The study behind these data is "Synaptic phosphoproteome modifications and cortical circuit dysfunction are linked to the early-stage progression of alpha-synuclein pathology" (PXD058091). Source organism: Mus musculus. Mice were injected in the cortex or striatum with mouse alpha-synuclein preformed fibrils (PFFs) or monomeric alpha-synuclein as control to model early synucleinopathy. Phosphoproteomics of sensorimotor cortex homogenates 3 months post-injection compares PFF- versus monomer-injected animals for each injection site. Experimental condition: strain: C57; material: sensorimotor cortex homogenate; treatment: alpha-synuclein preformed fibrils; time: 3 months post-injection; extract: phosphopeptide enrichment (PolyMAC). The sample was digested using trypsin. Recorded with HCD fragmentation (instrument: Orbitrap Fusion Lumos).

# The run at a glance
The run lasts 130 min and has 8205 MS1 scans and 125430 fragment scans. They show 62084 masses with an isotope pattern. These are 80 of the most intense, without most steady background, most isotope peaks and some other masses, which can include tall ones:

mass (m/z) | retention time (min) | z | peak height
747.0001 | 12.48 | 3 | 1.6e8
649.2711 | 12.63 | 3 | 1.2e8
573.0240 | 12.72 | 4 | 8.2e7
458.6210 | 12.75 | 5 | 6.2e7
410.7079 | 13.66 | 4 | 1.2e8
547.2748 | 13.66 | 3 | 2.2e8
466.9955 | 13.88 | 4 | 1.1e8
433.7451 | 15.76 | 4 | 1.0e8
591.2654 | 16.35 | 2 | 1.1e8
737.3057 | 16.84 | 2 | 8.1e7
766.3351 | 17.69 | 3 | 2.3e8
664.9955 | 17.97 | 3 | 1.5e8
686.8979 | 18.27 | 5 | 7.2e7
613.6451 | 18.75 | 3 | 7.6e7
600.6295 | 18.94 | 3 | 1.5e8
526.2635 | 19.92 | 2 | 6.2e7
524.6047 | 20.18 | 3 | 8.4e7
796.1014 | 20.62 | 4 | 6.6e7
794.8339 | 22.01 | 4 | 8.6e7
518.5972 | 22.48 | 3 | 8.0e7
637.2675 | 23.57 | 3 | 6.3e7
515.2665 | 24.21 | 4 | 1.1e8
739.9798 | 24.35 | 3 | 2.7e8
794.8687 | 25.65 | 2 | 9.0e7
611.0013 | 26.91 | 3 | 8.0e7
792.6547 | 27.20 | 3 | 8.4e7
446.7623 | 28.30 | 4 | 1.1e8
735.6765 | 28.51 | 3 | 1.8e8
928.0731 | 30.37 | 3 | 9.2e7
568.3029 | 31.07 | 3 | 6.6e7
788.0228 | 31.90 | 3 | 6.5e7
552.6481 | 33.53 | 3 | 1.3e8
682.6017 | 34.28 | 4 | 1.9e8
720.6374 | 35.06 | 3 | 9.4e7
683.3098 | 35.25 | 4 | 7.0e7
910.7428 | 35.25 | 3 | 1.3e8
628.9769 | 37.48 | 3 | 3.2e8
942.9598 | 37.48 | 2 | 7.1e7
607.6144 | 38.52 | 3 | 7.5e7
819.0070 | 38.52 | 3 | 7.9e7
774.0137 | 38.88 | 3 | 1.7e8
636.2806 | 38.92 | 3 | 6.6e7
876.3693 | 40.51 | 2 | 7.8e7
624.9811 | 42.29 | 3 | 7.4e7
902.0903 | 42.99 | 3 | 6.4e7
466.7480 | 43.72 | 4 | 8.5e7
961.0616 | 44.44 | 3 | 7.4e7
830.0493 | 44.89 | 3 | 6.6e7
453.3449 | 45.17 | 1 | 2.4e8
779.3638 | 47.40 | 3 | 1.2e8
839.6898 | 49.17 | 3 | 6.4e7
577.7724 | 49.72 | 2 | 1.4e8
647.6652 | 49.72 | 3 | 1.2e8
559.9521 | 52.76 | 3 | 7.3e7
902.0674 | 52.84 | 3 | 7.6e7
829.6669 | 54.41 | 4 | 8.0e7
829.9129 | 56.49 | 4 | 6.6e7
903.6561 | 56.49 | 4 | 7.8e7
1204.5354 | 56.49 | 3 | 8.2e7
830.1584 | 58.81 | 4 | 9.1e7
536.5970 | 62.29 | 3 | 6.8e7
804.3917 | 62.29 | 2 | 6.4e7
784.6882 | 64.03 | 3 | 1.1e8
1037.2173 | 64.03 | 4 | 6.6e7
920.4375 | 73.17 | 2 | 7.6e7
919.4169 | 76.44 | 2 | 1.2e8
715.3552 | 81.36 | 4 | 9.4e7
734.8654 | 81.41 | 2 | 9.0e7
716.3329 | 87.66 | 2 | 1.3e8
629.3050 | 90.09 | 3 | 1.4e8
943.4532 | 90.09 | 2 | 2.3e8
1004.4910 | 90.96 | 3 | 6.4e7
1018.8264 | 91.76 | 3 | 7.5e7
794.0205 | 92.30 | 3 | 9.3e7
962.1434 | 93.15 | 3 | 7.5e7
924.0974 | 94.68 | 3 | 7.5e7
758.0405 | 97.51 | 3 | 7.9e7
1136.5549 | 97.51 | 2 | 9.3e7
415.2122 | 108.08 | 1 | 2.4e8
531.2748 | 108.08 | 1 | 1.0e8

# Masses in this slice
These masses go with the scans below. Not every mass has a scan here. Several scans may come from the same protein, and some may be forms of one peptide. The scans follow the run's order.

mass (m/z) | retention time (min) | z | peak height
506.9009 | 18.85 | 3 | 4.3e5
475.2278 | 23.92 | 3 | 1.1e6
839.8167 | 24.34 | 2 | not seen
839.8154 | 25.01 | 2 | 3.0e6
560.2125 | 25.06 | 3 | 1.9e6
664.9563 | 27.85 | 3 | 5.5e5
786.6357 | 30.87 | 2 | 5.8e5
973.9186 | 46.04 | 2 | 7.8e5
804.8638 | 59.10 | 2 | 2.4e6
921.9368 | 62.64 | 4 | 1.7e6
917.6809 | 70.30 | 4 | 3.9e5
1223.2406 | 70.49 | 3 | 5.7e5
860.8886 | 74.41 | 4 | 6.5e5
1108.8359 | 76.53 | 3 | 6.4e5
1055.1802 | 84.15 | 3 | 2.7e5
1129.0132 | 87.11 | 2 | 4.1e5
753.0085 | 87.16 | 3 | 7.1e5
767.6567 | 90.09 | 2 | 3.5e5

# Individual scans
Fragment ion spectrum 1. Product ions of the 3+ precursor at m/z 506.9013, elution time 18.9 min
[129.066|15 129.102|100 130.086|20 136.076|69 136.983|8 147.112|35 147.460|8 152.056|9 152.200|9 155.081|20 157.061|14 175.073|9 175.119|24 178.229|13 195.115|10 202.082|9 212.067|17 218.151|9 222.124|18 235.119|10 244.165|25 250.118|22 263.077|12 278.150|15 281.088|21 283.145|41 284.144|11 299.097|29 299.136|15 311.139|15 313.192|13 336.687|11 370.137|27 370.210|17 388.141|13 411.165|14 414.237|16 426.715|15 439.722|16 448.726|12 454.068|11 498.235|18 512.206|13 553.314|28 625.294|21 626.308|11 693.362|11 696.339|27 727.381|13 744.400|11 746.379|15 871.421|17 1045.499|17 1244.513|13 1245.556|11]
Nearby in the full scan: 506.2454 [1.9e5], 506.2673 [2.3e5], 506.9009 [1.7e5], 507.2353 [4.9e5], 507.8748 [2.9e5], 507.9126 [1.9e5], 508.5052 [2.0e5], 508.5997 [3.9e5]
Putative IDs: {"FYYSSGSSSPTHAK": 0.99}
Peak assignments:
y1-H2O 129.102
y1-NH3 130.086
imm(Y) 136.076
y1 147.112
y2 218.151
a2 283.145
b2 311.139
y5 553.314
y7 727.381
y9 871.421
y11 1045.499

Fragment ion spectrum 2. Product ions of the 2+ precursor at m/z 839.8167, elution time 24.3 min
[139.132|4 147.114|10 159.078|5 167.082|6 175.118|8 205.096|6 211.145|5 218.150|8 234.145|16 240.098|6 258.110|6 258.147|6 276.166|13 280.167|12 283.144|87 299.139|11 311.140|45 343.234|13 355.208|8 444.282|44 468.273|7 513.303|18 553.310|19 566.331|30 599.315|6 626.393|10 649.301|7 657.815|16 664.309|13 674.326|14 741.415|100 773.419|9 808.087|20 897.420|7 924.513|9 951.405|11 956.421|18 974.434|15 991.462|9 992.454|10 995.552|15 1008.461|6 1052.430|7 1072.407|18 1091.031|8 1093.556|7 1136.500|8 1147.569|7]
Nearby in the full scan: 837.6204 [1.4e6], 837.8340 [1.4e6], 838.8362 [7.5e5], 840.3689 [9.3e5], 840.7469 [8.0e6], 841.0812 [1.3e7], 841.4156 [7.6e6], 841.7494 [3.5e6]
Putative IDs: {"FYYSS(ph)GSSS(ph)PTHAK": 0.20, "FYYS(ph)SGSSS(ph)PTHAK": 0.15, "FYYSSGSS(ph)S(ph)PTHAK": 0.10, "FYY(ph)SSGSSS(ph)PTHAK": 0.10, "something else": 0.45}
Peak assignments (first sequence):
y1 147.114
y2 218.150
a2 283.144
b2 311.140
y3 355.208
y5 553.310
y9 951.405

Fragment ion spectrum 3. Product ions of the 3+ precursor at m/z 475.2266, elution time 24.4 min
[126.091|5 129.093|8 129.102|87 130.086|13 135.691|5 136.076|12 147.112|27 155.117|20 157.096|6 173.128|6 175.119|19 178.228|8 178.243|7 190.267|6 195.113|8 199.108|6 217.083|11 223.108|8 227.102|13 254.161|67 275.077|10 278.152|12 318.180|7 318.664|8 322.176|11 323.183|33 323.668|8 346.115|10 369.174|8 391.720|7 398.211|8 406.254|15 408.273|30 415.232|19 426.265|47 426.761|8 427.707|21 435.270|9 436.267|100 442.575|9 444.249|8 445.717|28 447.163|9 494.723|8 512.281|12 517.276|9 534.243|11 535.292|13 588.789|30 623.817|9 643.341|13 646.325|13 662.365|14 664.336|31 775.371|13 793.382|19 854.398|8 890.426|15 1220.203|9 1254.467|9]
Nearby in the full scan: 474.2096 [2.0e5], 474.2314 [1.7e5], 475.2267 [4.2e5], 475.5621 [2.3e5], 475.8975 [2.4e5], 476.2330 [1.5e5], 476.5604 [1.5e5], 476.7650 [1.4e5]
Putative IDs: {"RPS(ph)LPEEEKMK": 0.99}
Peak assignments:
y1-H2O 129.102
y1-NH3 130.086
y1 147.112
y3-NH3++ 195.113
internal PE-CO 199.108
internal PE 227.102
b2 254.161
y2 278.152
b3-H3PO4 323.183
y5-H2O++ 323.668
y3 406.254
b4-H3PO4 436.267
precursor-H3PO4+++ 442.575
y7++ 445.717
y4-H2O 517.276
b4 534.243
y4 535.292
y5-H2O 646.325
b6-H3PO4 662.365
y5 664.336
y6-H2O 775.371
y6 793.382
y7 890.426

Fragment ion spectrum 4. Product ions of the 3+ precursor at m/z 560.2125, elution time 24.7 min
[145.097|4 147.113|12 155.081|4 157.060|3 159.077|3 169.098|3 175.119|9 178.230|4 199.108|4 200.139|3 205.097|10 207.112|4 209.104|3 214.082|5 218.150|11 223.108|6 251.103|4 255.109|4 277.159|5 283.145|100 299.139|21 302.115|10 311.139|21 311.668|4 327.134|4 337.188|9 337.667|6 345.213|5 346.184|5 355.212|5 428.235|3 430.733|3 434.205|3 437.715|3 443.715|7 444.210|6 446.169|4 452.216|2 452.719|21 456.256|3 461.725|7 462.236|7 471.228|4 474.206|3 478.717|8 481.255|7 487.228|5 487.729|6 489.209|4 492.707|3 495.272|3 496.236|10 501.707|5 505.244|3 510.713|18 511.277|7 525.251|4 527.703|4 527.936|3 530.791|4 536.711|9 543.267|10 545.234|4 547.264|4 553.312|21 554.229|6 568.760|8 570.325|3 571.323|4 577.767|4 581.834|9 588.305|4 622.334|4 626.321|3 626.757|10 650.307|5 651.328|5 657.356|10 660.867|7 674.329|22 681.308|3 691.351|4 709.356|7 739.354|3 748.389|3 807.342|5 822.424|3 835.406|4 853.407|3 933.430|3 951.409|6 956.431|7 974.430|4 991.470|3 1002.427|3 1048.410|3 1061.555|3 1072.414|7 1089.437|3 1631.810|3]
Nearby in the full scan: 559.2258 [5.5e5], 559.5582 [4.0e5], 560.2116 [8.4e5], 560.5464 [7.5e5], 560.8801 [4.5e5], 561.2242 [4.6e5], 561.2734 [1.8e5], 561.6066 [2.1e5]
Relative to scan 1, the neutral mass is about 159.93 Da heavier. Shared peaks include scan 1's b2, y1, y2 and y5.
Putative IDs: {"FYYSS(ph)GSSS(ph)PTHAK": 0.85, "FYYSSGS(ph)SS(ph)PTHAK": 0.05}
Peak assignments (first sequence):
y1 147.113
y2-H2O 200.139
y2 218.150
y5++ 277.159
a2 283.145
b2 311.139
y6-H3PO4++ 311.668
y3 355.212
y4 456.256
b3 474.206
y10-H3PO4++ 510.713
y5 553.312
y11-H3PO4++ 554.229
y6-H3PO4 622.334
y7-H3PO4 709.356
y7 807.342
y9-H3PO4 853.407
y9 951.409

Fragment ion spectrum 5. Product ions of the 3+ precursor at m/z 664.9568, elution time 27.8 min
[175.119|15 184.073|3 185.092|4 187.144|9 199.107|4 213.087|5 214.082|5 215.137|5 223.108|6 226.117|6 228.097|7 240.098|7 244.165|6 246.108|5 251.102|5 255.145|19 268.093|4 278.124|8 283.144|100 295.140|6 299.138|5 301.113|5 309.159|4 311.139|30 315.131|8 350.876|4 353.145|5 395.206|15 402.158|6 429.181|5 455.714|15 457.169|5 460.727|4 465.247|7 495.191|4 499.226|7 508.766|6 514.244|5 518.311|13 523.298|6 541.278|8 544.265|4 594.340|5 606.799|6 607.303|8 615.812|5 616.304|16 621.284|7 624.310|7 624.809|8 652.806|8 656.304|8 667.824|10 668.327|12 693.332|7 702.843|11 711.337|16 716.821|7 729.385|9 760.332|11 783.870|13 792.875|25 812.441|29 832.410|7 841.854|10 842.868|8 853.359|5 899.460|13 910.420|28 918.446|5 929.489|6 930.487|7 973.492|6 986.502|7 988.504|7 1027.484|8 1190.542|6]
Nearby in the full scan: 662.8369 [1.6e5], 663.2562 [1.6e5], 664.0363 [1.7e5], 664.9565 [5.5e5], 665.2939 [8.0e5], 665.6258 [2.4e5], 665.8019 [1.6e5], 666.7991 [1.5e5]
Relative to scan 1, this peptide measures about 474.17 Da heavier. The peaks in common include scan 1's b2. Moved by the same mass: scan 1's y1 to 621.284 (y5 here), y5 to 1027.484 (y9 here).
Putative IDs: {"FYYSSGSSSPTHAKS(ph)AHV": 0.99}
Peak assignments:
internal SP 185.092
internal PT 199.107
internal YS-CO 223.108
internal YS 251.102
y2 255.145
a2 283.144
b2 311.139
y4-H3PO4 395.206
y9-H3PO4++ 465.247
y10-H3PO4++ 508.766
y9++ 514.244
y5-H3PO4 523.298
y6-H3PO4 594.340
y5 621.284
y13-H3PO4++ 624.310
y13-H3PO4++ M+1 624.809
y14-H3PO4++ 667.824
y14-H3PO4++ M+1 668.327
y15-H3PO4++ 711.337
y14++ 716.821
y15++ 760.332
y16-H3PO4++ 792.875
y16++ 841.854
y9-H3PO4 929.489
y9-H3PO4 M+1 930.487
y9 1027.484

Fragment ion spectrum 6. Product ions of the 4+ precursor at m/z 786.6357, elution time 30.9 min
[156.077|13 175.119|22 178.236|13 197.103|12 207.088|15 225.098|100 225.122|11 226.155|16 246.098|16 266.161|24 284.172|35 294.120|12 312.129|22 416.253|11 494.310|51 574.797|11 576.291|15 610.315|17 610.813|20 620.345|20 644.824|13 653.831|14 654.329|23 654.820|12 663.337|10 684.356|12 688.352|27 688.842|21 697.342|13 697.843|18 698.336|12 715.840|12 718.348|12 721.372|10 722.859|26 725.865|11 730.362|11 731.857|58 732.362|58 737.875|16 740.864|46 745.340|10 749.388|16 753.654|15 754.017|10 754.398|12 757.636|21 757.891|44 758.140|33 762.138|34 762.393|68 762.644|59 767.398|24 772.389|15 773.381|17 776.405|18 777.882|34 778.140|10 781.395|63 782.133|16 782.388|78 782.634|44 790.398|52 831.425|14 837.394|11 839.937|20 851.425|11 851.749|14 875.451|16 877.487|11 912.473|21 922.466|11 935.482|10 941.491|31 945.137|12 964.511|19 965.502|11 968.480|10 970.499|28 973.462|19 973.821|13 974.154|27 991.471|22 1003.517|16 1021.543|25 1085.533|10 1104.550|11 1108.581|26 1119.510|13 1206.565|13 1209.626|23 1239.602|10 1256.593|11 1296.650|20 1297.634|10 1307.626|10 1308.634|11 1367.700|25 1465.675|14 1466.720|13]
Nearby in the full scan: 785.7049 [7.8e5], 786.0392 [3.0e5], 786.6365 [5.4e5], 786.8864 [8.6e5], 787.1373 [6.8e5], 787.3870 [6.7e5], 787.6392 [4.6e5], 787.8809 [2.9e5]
Putative IDs: {"HSSPVGRPSVGSASSSVVASTSGSKEGS(ph)PLHK": 0.90, "HSSPVGRPSVGSASSSVVASTSGS(ph)KEGSPLHK": 0.05}
Peak assignments (first sequence):
a2 197.103
b2-H2O 207.088
b2 225.098
y2-H2O 266.161
y2 284.172
b3-H2O 294.120
b3 312.129
y4 494.310
b12++ 574.797
b13++ 610.315
b13++ M+1 610.813
y6-H3PO4 620.345
b14-H2O++ 644.824
b14++ 653.831
b14++ M+1 654.329
y14-H3PO4++ 684.356
b15-H2O++ 688.352
b15-NH3++ 688.842
b15++ 697.342
b15++ M+1 697.843
b7 721.372
b16-H2O++ 731.857
b16-NH3++ 732.362
b16++ 740.864
y7-H3PO4 749.388
precursor-H3PO4++++ 762.138
precursor-H3PO4++++ M+1 762.393
precursor-H3PO4++++ M+2 762.644
b17-H2O++ 781.395
precursor-H2O++++ 782.133
precursor-NH3++++ 782.388
precursor-NH3++++ M+1 782.634
b17++ 790.398
b18-NH3++ 831.425
b18++ 839.937
b19++ 875.451
y8-H3PO4 877.487
y9-H3PO4 964.511
y30+++ 973.821
y30+++ M+1 974.154
y10-H3PO4 1021.543
y11-H3PO4 1108.581
y10 1119.510
y11 1206.565
y12-H3PO4 1209.626
y13-H3PO4 1296.650
y14-H3PO4 1367.700
y14 1465.675

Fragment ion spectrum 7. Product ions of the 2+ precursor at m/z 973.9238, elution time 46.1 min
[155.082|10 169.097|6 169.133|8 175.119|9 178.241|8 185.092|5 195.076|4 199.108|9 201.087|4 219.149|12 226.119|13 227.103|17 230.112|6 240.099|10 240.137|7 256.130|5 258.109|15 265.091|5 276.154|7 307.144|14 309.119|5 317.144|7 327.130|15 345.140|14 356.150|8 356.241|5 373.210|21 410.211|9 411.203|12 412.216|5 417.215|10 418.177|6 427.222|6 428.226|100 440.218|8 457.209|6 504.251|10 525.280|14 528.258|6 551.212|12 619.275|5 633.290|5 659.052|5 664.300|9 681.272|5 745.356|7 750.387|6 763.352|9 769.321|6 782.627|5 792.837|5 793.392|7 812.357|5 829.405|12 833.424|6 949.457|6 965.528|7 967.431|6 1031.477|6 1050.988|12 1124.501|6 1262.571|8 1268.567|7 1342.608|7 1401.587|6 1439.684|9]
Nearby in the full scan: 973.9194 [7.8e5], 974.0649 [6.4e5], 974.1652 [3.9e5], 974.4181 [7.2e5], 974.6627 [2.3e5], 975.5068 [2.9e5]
Putative IDs: {"GPSPAPVDTES(ph)PVEMPEK": 0.70, "GPSPAPVDT(ph)ESPVEMPEK": 0.15}
Peak assignments (first sequence):
b2 155.082
y2 276.154
y3 373.210
b5 410.211
y4 504.251
y5 633.290
y13++ 769.321
y7 829.405
y12-H3PO4 1342.608
y13-H3PO4 1439.684

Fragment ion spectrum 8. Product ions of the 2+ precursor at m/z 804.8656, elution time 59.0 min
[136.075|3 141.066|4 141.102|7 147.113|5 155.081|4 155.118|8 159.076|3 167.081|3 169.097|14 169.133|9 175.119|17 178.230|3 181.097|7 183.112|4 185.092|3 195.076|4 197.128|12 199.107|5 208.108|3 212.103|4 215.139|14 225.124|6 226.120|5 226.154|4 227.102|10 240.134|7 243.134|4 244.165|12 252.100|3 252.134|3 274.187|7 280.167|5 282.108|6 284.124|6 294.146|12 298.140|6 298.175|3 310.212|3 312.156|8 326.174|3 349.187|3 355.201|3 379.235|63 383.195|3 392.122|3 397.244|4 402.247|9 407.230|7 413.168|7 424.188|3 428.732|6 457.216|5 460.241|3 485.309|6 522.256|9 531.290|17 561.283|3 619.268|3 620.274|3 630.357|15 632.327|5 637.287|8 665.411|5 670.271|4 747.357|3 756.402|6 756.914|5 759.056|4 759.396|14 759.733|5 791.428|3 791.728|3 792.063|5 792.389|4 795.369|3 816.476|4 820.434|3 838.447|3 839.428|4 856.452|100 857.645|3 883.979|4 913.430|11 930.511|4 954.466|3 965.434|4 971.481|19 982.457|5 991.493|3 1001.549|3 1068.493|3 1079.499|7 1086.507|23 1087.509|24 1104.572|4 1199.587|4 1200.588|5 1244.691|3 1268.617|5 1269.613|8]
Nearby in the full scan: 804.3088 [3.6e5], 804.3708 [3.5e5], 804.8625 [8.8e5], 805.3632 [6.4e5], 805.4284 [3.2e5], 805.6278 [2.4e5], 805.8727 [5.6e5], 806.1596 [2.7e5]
Putative IDs: {"ELS(ph)LDDPEVEQVR": 0.99}
Peak assignments:
y1 175.119
a2 215.139
b2-H2O 225.124
b2 243.134
y2 274.187
b3-H3PO4 312.156
internal PEV 326.174
b3-H2O 392.122
y3 402.247
y7++ 428.732
y4 531.290
y5 630.357
y6 759.396
y7-H2O 838.447
y7-NH3 839.428
y7 856.452
y8 971.481
y9-H2O 1068.493
y9 1086.507
y9 M+1 1087.509
y10 1199.587
y10 M+1 1200.588
y11-H3PO4 1268.617
y11-H3PO4 M+1 1269.613

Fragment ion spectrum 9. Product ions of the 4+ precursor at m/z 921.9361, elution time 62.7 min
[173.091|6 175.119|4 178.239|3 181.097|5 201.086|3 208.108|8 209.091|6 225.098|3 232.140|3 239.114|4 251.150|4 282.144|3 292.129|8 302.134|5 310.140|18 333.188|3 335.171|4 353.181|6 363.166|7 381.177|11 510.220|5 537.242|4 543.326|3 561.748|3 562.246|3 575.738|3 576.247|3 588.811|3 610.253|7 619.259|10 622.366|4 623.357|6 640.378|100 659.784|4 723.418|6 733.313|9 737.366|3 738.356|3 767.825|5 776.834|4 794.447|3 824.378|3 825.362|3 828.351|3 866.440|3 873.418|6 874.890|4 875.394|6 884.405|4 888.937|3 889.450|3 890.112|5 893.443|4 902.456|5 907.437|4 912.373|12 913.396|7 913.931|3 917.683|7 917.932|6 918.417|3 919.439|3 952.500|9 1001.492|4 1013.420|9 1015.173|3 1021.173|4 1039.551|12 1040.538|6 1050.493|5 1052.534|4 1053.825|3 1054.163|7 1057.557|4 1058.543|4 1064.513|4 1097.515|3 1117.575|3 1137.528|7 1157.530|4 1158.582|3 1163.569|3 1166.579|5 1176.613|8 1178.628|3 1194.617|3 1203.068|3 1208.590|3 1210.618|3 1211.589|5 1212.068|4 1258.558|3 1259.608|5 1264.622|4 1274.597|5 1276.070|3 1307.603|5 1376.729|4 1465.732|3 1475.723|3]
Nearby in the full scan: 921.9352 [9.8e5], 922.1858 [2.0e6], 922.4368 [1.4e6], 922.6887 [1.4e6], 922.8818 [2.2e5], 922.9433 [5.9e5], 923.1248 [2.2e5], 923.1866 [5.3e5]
Putative IDs: {"QPTAEGSGSDTHSVESLTAQNLSLHSGTAT(ph)PPLTGR": 0.85, "something else": 0.15}
Peak assignments:
internal TA 173.091
y1 175.119
internal AE 201.086
b2-H2O 208.108
b2-NH3 209.091
internal HS 225.098
y2 232.140
internal TH 239.114
internal LH 251.150
internal TAE 302.134
b3-NH3 310.140
y3 333.188
b4-NH3 381.177
b5-NH3 510.220
y5 543.326
b12-H2O++ 575.738
y12-H3PO4++ 588.811
b13-H2O++ 619.259
y6-H2O 622.366
y6-NH3 623.357
y6 640.378
y7-H3PO4 723.418
b15-H2O++ 733.313
b16-H2O++ 776.834
y8-H3PO4 794.447
y8-NH3 875.394
b10-H2O 912.373
precursor-NH3++++ 917.683
precursor-NH3++++ M+1 917.932
y19-H3PO4++ 952.500
y19++ 1001.492
b11-H2O 1013.420
y11-H3PO4 1039.551
y10 1050.493
y11 1137.528
y12-H3PO4 1176.613
y12 1274.597
y14-H3PO4 1376.729

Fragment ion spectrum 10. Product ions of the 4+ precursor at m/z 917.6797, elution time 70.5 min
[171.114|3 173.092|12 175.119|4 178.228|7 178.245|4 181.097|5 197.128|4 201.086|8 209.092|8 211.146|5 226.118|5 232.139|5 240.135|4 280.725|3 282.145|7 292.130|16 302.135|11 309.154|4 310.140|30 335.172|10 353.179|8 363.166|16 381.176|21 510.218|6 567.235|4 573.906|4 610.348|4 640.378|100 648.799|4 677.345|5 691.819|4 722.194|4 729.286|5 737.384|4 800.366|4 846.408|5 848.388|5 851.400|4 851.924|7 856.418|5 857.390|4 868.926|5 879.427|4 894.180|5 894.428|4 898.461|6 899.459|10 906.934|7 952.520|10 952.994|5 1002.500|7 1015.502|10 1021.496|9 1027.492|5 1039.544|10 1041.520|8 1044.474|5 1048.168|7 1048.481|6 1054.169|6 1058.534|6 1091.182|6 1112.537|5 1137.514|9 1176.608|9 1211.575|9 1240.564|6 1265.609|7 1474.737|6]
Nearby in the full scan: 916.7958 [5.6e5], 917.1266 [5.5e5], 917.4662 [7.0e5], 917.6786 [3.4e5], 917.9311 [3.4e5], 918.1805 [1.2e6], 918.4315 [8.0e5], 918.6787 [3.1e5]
Compared with scan 9, this peptide measures about 17.03 Da lighter. Recurring here: that scan's y1, y2, y6 and y11.
Putative IDs: {"(pyro)-QPTAEGSGSDTHSVESLTAQNLSLHSGTAT(ph)PPLTGR": 0.65, "(pyro)-QPTAEGSGSDTHSVESLTAQNLSLHSGT(ph)ATPPLTGR": 0.25, "something else": 0.10}
Peak assignments (first sequence):
internal TA 173.092
y1 175.119
a2 181.097
internal AE 201.086
b2 209.092
y2 232.139
a3 282.145
b3-H2O 292.130
internal TAE 302.135
b3 310.140
a4 353.179
b4-H2O 363.166
b4 381.176
b5 510.218
b6 567.235
y6 640.378
y17-NH3++ 906.934
y10-H3PO4 952.520
y11-H3PO4 1039.544
y11 1137.514
y12-H3PO4 1176.608

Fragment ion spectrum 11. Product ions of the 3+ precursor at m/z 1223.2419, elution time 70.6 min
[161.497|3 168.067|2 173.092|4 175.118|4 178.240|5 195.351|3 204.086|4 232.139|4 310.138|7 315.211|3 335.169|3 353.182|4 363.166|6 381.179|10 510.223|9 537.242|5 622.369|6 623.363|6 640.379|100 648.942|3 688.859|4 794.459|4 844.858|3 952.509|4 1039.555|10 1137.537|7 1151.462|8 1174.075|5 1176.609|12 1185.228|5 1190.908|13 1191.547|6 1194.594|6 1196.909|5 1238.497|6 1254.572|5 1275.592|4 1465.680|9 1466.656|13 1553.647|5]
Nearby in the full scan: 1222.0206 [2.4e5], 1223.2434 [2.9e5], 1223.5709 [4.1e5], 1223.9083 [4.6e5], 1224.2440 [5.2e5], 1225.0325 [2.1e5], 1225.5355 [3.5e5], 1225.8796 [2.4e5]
Relative to scan 9, the neutral mass is about 17.01 Da lighter. Recurring here: scan 9's y1, y2, y6 and y11.
Putative IDs: {"(pyro)-QPTAEGSGSDTHSVESLTAQNLSLHSGTAT(ph)PPLTGR": 0.70, "(pyro)-QPTAEGSGSDTHSVESLTAQNLSLHS(ph)GTATPPLTGR": 0.10, "(pyro)-QPTAEGSGSDTHSVESLTAQNLSLHSGT(ph)ATPPLTGR": 0.10}
Peak assignments (first sequence):
internal TA 173.092
y1 175.118
y2 232.139
b3 310.138
a4 353.182
b4-H2O 363.166
b4 381.179
b5 510.223
y6-H2O 622.369
y6-NH3 623.363
y6 640.379
y14-H3PO4++ 688.859
y8-H3PO4 794.459
y10-H3PO4 952.509
y11-H3PO4 1039.555
y11 1137.537
b12 1151.462
y12-H3PO4 1176.609
b13 1238.497
b30-H3PO4++ 1465.680
b16 1553.647

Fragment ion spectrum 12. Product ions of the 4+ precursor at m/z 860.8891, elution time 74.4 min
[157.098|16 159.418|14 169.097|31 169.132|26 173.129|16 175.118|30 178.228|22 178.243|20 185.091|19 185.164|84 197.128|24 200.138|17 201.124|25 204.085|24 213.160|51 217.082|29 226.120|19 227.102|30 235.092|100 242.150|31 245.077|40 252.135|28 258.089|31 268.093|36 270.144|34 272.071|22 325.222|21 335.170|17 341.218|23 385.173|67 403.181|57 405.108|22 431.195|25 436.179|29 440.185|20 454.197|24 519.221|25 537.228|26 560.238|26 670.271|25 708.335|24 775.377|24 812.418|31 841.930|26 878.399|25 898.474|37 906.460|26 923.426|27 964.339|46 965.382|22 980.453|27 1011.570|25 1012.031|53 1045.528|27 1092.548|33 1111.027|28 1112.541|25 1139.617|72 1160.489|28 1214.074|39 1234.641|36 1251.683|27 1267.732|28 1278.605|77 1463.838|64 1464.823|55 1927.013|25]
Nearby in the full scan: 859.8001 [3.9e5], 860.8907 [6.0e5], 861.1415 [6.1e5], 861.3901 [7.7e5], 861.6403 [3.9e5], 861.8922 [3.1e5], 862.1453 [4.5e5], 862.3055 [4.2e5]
Putative IDs: {"VIQATTHFLQKPVPGFEEC(cam)EDEVTS(ph)DPATD": 0.60, "VIQATTHFLQKPVPGFEEC(cam)EDEVT(ph)SDPATD": 0.25}
Peak assignments (first sequence):
a2 185.164
b2 213.160
y2-H2O 217.082
y2 235.092
internal PAT-H2O 252.135
internal PAT 270.144
internal KPV 325.222
b3 341.218
y4-H2O 385.173
y4 403.181
internal C(cam)ED 405.108
b8 898.474
b9 1011.570
b18++ 1012.031
b10 1139.617
b21++ 1214.074
b22++ 1278.605
b13 1463.838

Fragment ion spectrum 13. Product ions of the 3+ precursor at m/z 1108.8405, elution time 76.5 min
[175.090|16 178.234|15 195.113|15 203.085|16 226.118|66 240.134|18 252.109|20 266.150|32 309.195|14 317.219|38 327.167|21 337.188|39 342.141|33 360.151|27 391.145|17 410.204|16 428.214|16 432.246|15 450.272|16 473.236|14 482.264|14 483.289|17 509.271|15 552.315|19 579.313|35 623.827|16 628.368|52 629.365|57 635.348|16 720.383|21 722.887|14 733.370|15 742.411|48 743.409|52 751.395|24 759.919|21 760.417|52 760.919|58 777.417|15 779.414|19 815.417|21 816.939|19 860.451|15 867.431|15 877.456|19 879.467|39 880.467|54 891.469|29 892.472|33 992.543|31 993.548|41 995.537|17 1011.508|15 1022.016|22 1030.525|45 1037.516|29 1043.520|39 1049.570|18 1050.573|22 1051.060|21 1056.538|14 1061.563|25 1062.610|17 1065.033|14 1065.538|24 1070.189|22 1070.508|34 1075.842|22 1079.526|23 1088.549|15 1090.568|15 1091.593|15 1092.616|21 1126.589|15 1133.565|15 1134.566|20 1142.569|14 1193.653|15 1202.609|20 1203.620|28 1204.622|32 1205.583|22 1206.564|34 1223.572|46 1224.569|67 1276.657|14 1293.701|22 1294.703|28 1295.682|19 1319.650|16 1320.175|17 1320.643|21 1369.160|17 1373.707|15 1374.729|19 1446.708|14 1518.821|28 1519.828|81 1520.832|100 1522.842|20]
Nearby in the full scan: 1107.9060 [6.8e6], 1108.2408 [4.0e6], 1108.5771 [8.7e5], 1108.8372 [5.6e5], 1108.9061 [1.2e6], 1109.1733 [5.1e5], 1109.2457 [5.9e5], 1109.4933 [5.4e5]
Putative IDs: {"MAMGVS(ph)ALTHSPSSS(ph)SISSVSSVASSVGGRPSR as its M+1 isotope": 0.15, "MAMGVS(ph)ALTHSPSS(ph)SSISSVSSVASSVGGRPSR as its M+1 isotope": 0.10, "MAMGVS(ph)ALTHSPS(ph)SSSISSVSSVASSVGGRPSR as its M+1 isotope": 0.10, "something else": 0.65}
Peak assignments (first sequence):
a2 175.090
b2 203.085
b4 391.145
y13++ 623.827
y16-H2O++ 751.395
y17++ 816.939
y18++ 860.451
y22-H3PO4++ 1030.525
y22-H2O++ 1070.508
precursor-H3PO4+++ 1075.842
y30-H3PO4++ 1446.708

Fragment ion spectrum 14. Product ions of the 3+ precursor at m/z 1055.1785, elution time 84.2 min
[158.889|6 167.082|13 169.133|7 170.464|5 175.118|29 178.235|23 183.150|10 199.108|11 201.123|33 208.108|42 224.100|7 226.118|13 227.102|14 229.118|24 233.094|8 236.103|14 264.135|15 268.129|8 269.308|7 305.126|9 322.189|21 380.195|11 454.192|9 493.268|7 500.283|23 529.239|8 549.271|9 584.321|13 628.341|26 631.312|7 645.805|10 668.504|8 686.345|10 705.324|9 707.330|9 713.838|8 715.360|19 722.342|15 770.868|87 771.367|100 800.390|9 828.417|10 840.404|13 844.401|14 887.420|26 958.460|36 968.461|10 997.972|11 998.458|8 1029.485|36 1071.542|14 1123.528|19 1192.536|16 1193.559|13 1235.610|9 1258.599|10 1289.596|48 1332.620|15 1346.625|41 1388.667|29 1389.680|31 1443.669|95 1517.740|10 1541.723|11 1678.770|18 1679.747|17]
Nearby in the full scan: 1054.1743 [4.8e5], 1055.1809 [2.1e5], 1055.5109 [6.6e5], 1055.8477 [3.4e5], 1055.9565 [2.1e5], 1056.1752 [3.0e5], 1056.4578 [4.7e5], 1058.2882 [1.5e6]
Putative IDs: {"TMAT(ph)AALAASPAPVSNLQGPYLASGDQPLDR": 0.50, "TMATAALAAS(ph)PAPVSNLQGPYLASGDQPLDR": 0.20, "T(ph)MATAALAASPAPVSNLQGPYLASGDQPLDR": 0.20}
Peak assignments (first sequence):
y1 175.118
b2 233.094
y4 500.283
b6-H3PO4 529.239
y5 628.341
y7 800.390
y8 887.420
y9 958.460
y10 1071.542
y13 1388.667
y13 M+1 1389.680

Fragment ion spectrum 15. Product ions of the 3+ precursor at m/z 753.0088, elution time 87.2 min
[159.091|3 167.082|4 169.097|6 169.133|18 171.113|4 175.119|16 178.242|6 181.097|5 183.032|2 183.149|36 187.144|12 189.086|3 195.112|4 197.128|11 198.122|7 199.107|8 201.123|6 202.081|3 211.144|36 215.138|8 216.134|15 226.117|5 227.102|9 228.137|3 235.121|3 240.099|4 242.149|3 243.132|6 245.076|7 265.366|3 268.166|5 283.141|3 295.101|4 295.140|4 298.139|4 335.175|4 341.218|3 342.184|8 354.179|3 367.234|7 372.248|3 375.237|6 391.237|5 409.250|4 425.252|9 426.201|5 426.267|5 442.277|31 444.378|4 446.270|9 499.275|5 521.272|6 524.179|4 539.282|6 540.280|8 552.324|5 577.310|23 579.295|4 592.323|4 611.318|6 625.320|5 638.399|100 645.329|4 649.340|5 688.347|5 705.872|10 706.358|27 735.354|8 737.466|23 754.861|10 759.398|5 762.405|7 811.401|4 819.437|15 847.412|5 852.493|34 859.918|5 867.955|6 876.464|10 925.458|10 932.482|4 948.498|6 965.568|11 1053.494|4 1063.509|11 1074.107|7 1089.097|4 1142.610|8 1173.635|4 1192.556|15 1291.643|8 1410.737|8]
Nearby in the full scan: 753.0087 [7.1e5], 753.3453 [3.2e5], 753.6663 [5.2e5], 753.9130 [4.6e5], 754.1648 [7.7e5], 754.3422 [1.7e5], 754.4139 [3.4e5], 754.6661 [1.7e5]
Putative IDs: {"TSS(ph)PAIQNSVEDELEMATVR": 0.85, "TS(ph)SPAIQNSVEDELEMATVR": 0.05, "T(ph)SSPAIQNSVEDELEMATVR": 0.05}
Peak assignments (first sequence):
y1 175.119
b2 189.086
y3 375.237
b5-H3PO4 426.201
y4 446.270
b5 524.179
b6-H3PO4 539.282
y5 577.310
y6-H2O 688.347
y6 706.358
y7 819.437
y8 948.498
y9 1063.509
y10 1192.556
y11 1291.643

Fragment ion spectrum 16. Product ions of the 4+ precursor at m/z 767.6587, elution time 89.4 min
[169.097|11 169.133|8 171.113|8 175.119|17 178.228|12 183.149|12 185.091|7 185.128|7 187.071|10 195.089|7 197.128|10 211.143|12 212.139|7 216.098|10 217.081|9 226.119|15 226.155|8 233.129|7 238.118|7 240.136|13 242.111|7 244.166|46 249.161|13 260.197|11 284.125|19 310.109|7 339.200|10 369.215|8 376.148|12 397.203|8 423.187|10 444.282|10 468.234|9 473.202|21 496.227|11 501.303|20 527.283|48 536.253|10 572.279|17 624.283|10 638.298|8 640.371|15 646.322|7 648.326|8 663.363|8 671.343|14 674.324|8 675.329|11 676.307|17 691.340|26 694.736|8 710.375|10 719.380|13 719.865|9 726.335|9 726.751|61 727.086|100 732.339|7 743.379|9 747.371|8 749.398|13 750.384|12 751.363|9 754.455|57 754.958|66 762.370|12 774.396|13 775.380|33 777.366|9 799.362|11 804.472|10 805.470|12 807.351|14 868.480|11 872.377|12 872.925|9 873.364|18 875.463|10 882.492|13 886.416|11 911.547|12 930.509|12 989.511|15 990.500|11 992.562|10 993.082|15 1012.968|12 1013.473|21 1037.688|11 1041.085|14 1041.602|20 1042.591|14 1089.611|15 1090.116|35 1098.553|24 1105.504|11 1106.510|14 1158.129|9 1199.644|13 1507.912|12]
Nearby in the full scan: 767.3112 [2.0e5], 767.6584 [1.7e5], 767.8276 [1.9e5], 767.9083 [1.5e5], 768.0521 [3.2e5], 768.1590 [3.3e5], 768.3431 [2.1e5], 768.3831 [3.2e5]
Putative IDs: {"QKS(ph)TEHVPPYDVVPSMRPIILVGPSLK": 0.50, "QKST(ph)EHVPPYDVVPSMRPIILVGPSLK": 0.30, "QKSTEHVPPY(ph)DVVPSMRPIILVGPSLK": 0.10}
Peak assignments (first sequence):
b2-NH3 240.136
y2 260.197
y4 444.282
y5 501.303
b10++ 624.283
y20+++ 726.751
y20+++ M+1 727.086
y14++ 754.455
y14++ M+1 754.958
y22+++ 805.470
b7-H2O 872.377
b7-NH3 873.364
b23+++ 875.463
y18++ 992.562
y19++ 1041.085
y20++ 1089.611
y20++ M+1 1090.116
y14 1507.912

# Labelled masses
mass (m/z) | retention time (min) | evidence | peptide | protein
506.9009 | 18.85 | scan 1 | FYYSSGSSSPTHAK | Cldn11
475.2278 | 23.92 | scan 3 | RPS(ph)LPEEEKMK | Adgrb1
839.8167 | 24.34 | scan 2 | FYYSS(ph)GSSS(ph)PTHAK (only a guess) | Cldn11, if the peptide is right
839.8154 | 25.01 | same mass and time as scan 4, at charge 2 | FYYSS(ph)GSSS(ph)PTHAK (site uncertain) | Cldn11
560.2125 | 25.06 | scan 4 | FYYSS(ph)GSSS(ph)PTHAK (site uncertain) | Cldn11
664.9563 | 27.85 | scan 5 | FYYSSGSSSPTHAKS(ph)AHV | Cldn11
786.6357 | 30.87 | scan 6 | HSSPVGRPSVGSASSSVVASTSGSKEGS(ph)PLHK (site uncertain) | Clip2
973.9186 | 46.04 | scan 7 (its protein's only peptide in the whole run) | GPSPAPVDTES(ph)PVEMPEK (site uncertain) | Telo2 (rests on one peptide)
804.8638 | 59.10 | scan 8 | ELS(ph)LDDPEVEQVR | Aarsd1
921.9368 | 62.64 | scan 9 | QPTAEGSGSDTHSVESLTAQNLSLHSGTAT(ph)PPLTGR | Clip2
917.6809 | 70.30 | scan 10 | (pyro)-QPTAEGSGSDTHSVESLTAQNLSLHSGTAT(ph)PPLTGR (site uncertain) | Clip2
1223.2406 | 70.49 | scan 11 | (pyro)-QPTAEGSGSDTHSVESLTAQNLSLHSGTAT(ph)PPLTGR (site uncertain) | Clip2
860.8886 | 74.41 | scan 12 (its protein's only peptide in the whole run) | VIQATTHFLQKPVPGFEEC(cam)EDEVTS(ph)DPATD (site uncertain) | Fntb (rests on one peptide)
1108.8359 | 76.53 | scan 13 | MAMGVS(ph)ALTHSPSSS(ph)SISSVSSVASSVGGRPSR as its M+1 isotope (only a guess) | Clip2, if the peptide is right
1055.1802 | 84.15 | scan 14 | TMAT(ph)AALAASPAPVSNLQGPYLASGDQPLDR (site uncertain) | Cacnb1
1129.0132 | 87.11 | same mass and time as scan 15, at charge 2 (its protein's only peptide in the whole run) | TSS(ph)PAIQNSVEDELEMATVR (site uncertain) | Kcnip4 (rests on one peptide)
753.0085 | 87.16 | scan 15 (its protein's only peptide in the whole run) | TSS(ph)PAIQNSVEDELEMATVR (site uncertain) | Kcnip4 (rests on one peptide)
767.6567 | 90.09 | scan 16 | QKS(ph)TEHVPPYDVVPSMRPIILVGPSLK (site uncertain) | Cacnb1

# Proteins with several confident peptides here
- Scans 1, 4 and 5: 2 peptides of Claudin-11 (Cldn11, Q60771). These scans cover residues 190-207 of its 207 residues. Scan 2 may belong here too.
- Scans 6, 9, 10 and 11: 2 peptides of CAP-Gly domain-containing linker protein 2 (Clip2, Q9Z0H8). These scans cover residues 16-47 and 149-184 of its 1047 residues. Scan 13 may belong here too.
- Scans 14 and 16: 2 peptides of Voltage-dependent L-type calcium channel subunit beta-1 (Cacnb1, Q8R3Z5). These scans cover residues 214-240 and 427-457 of its 597 residues.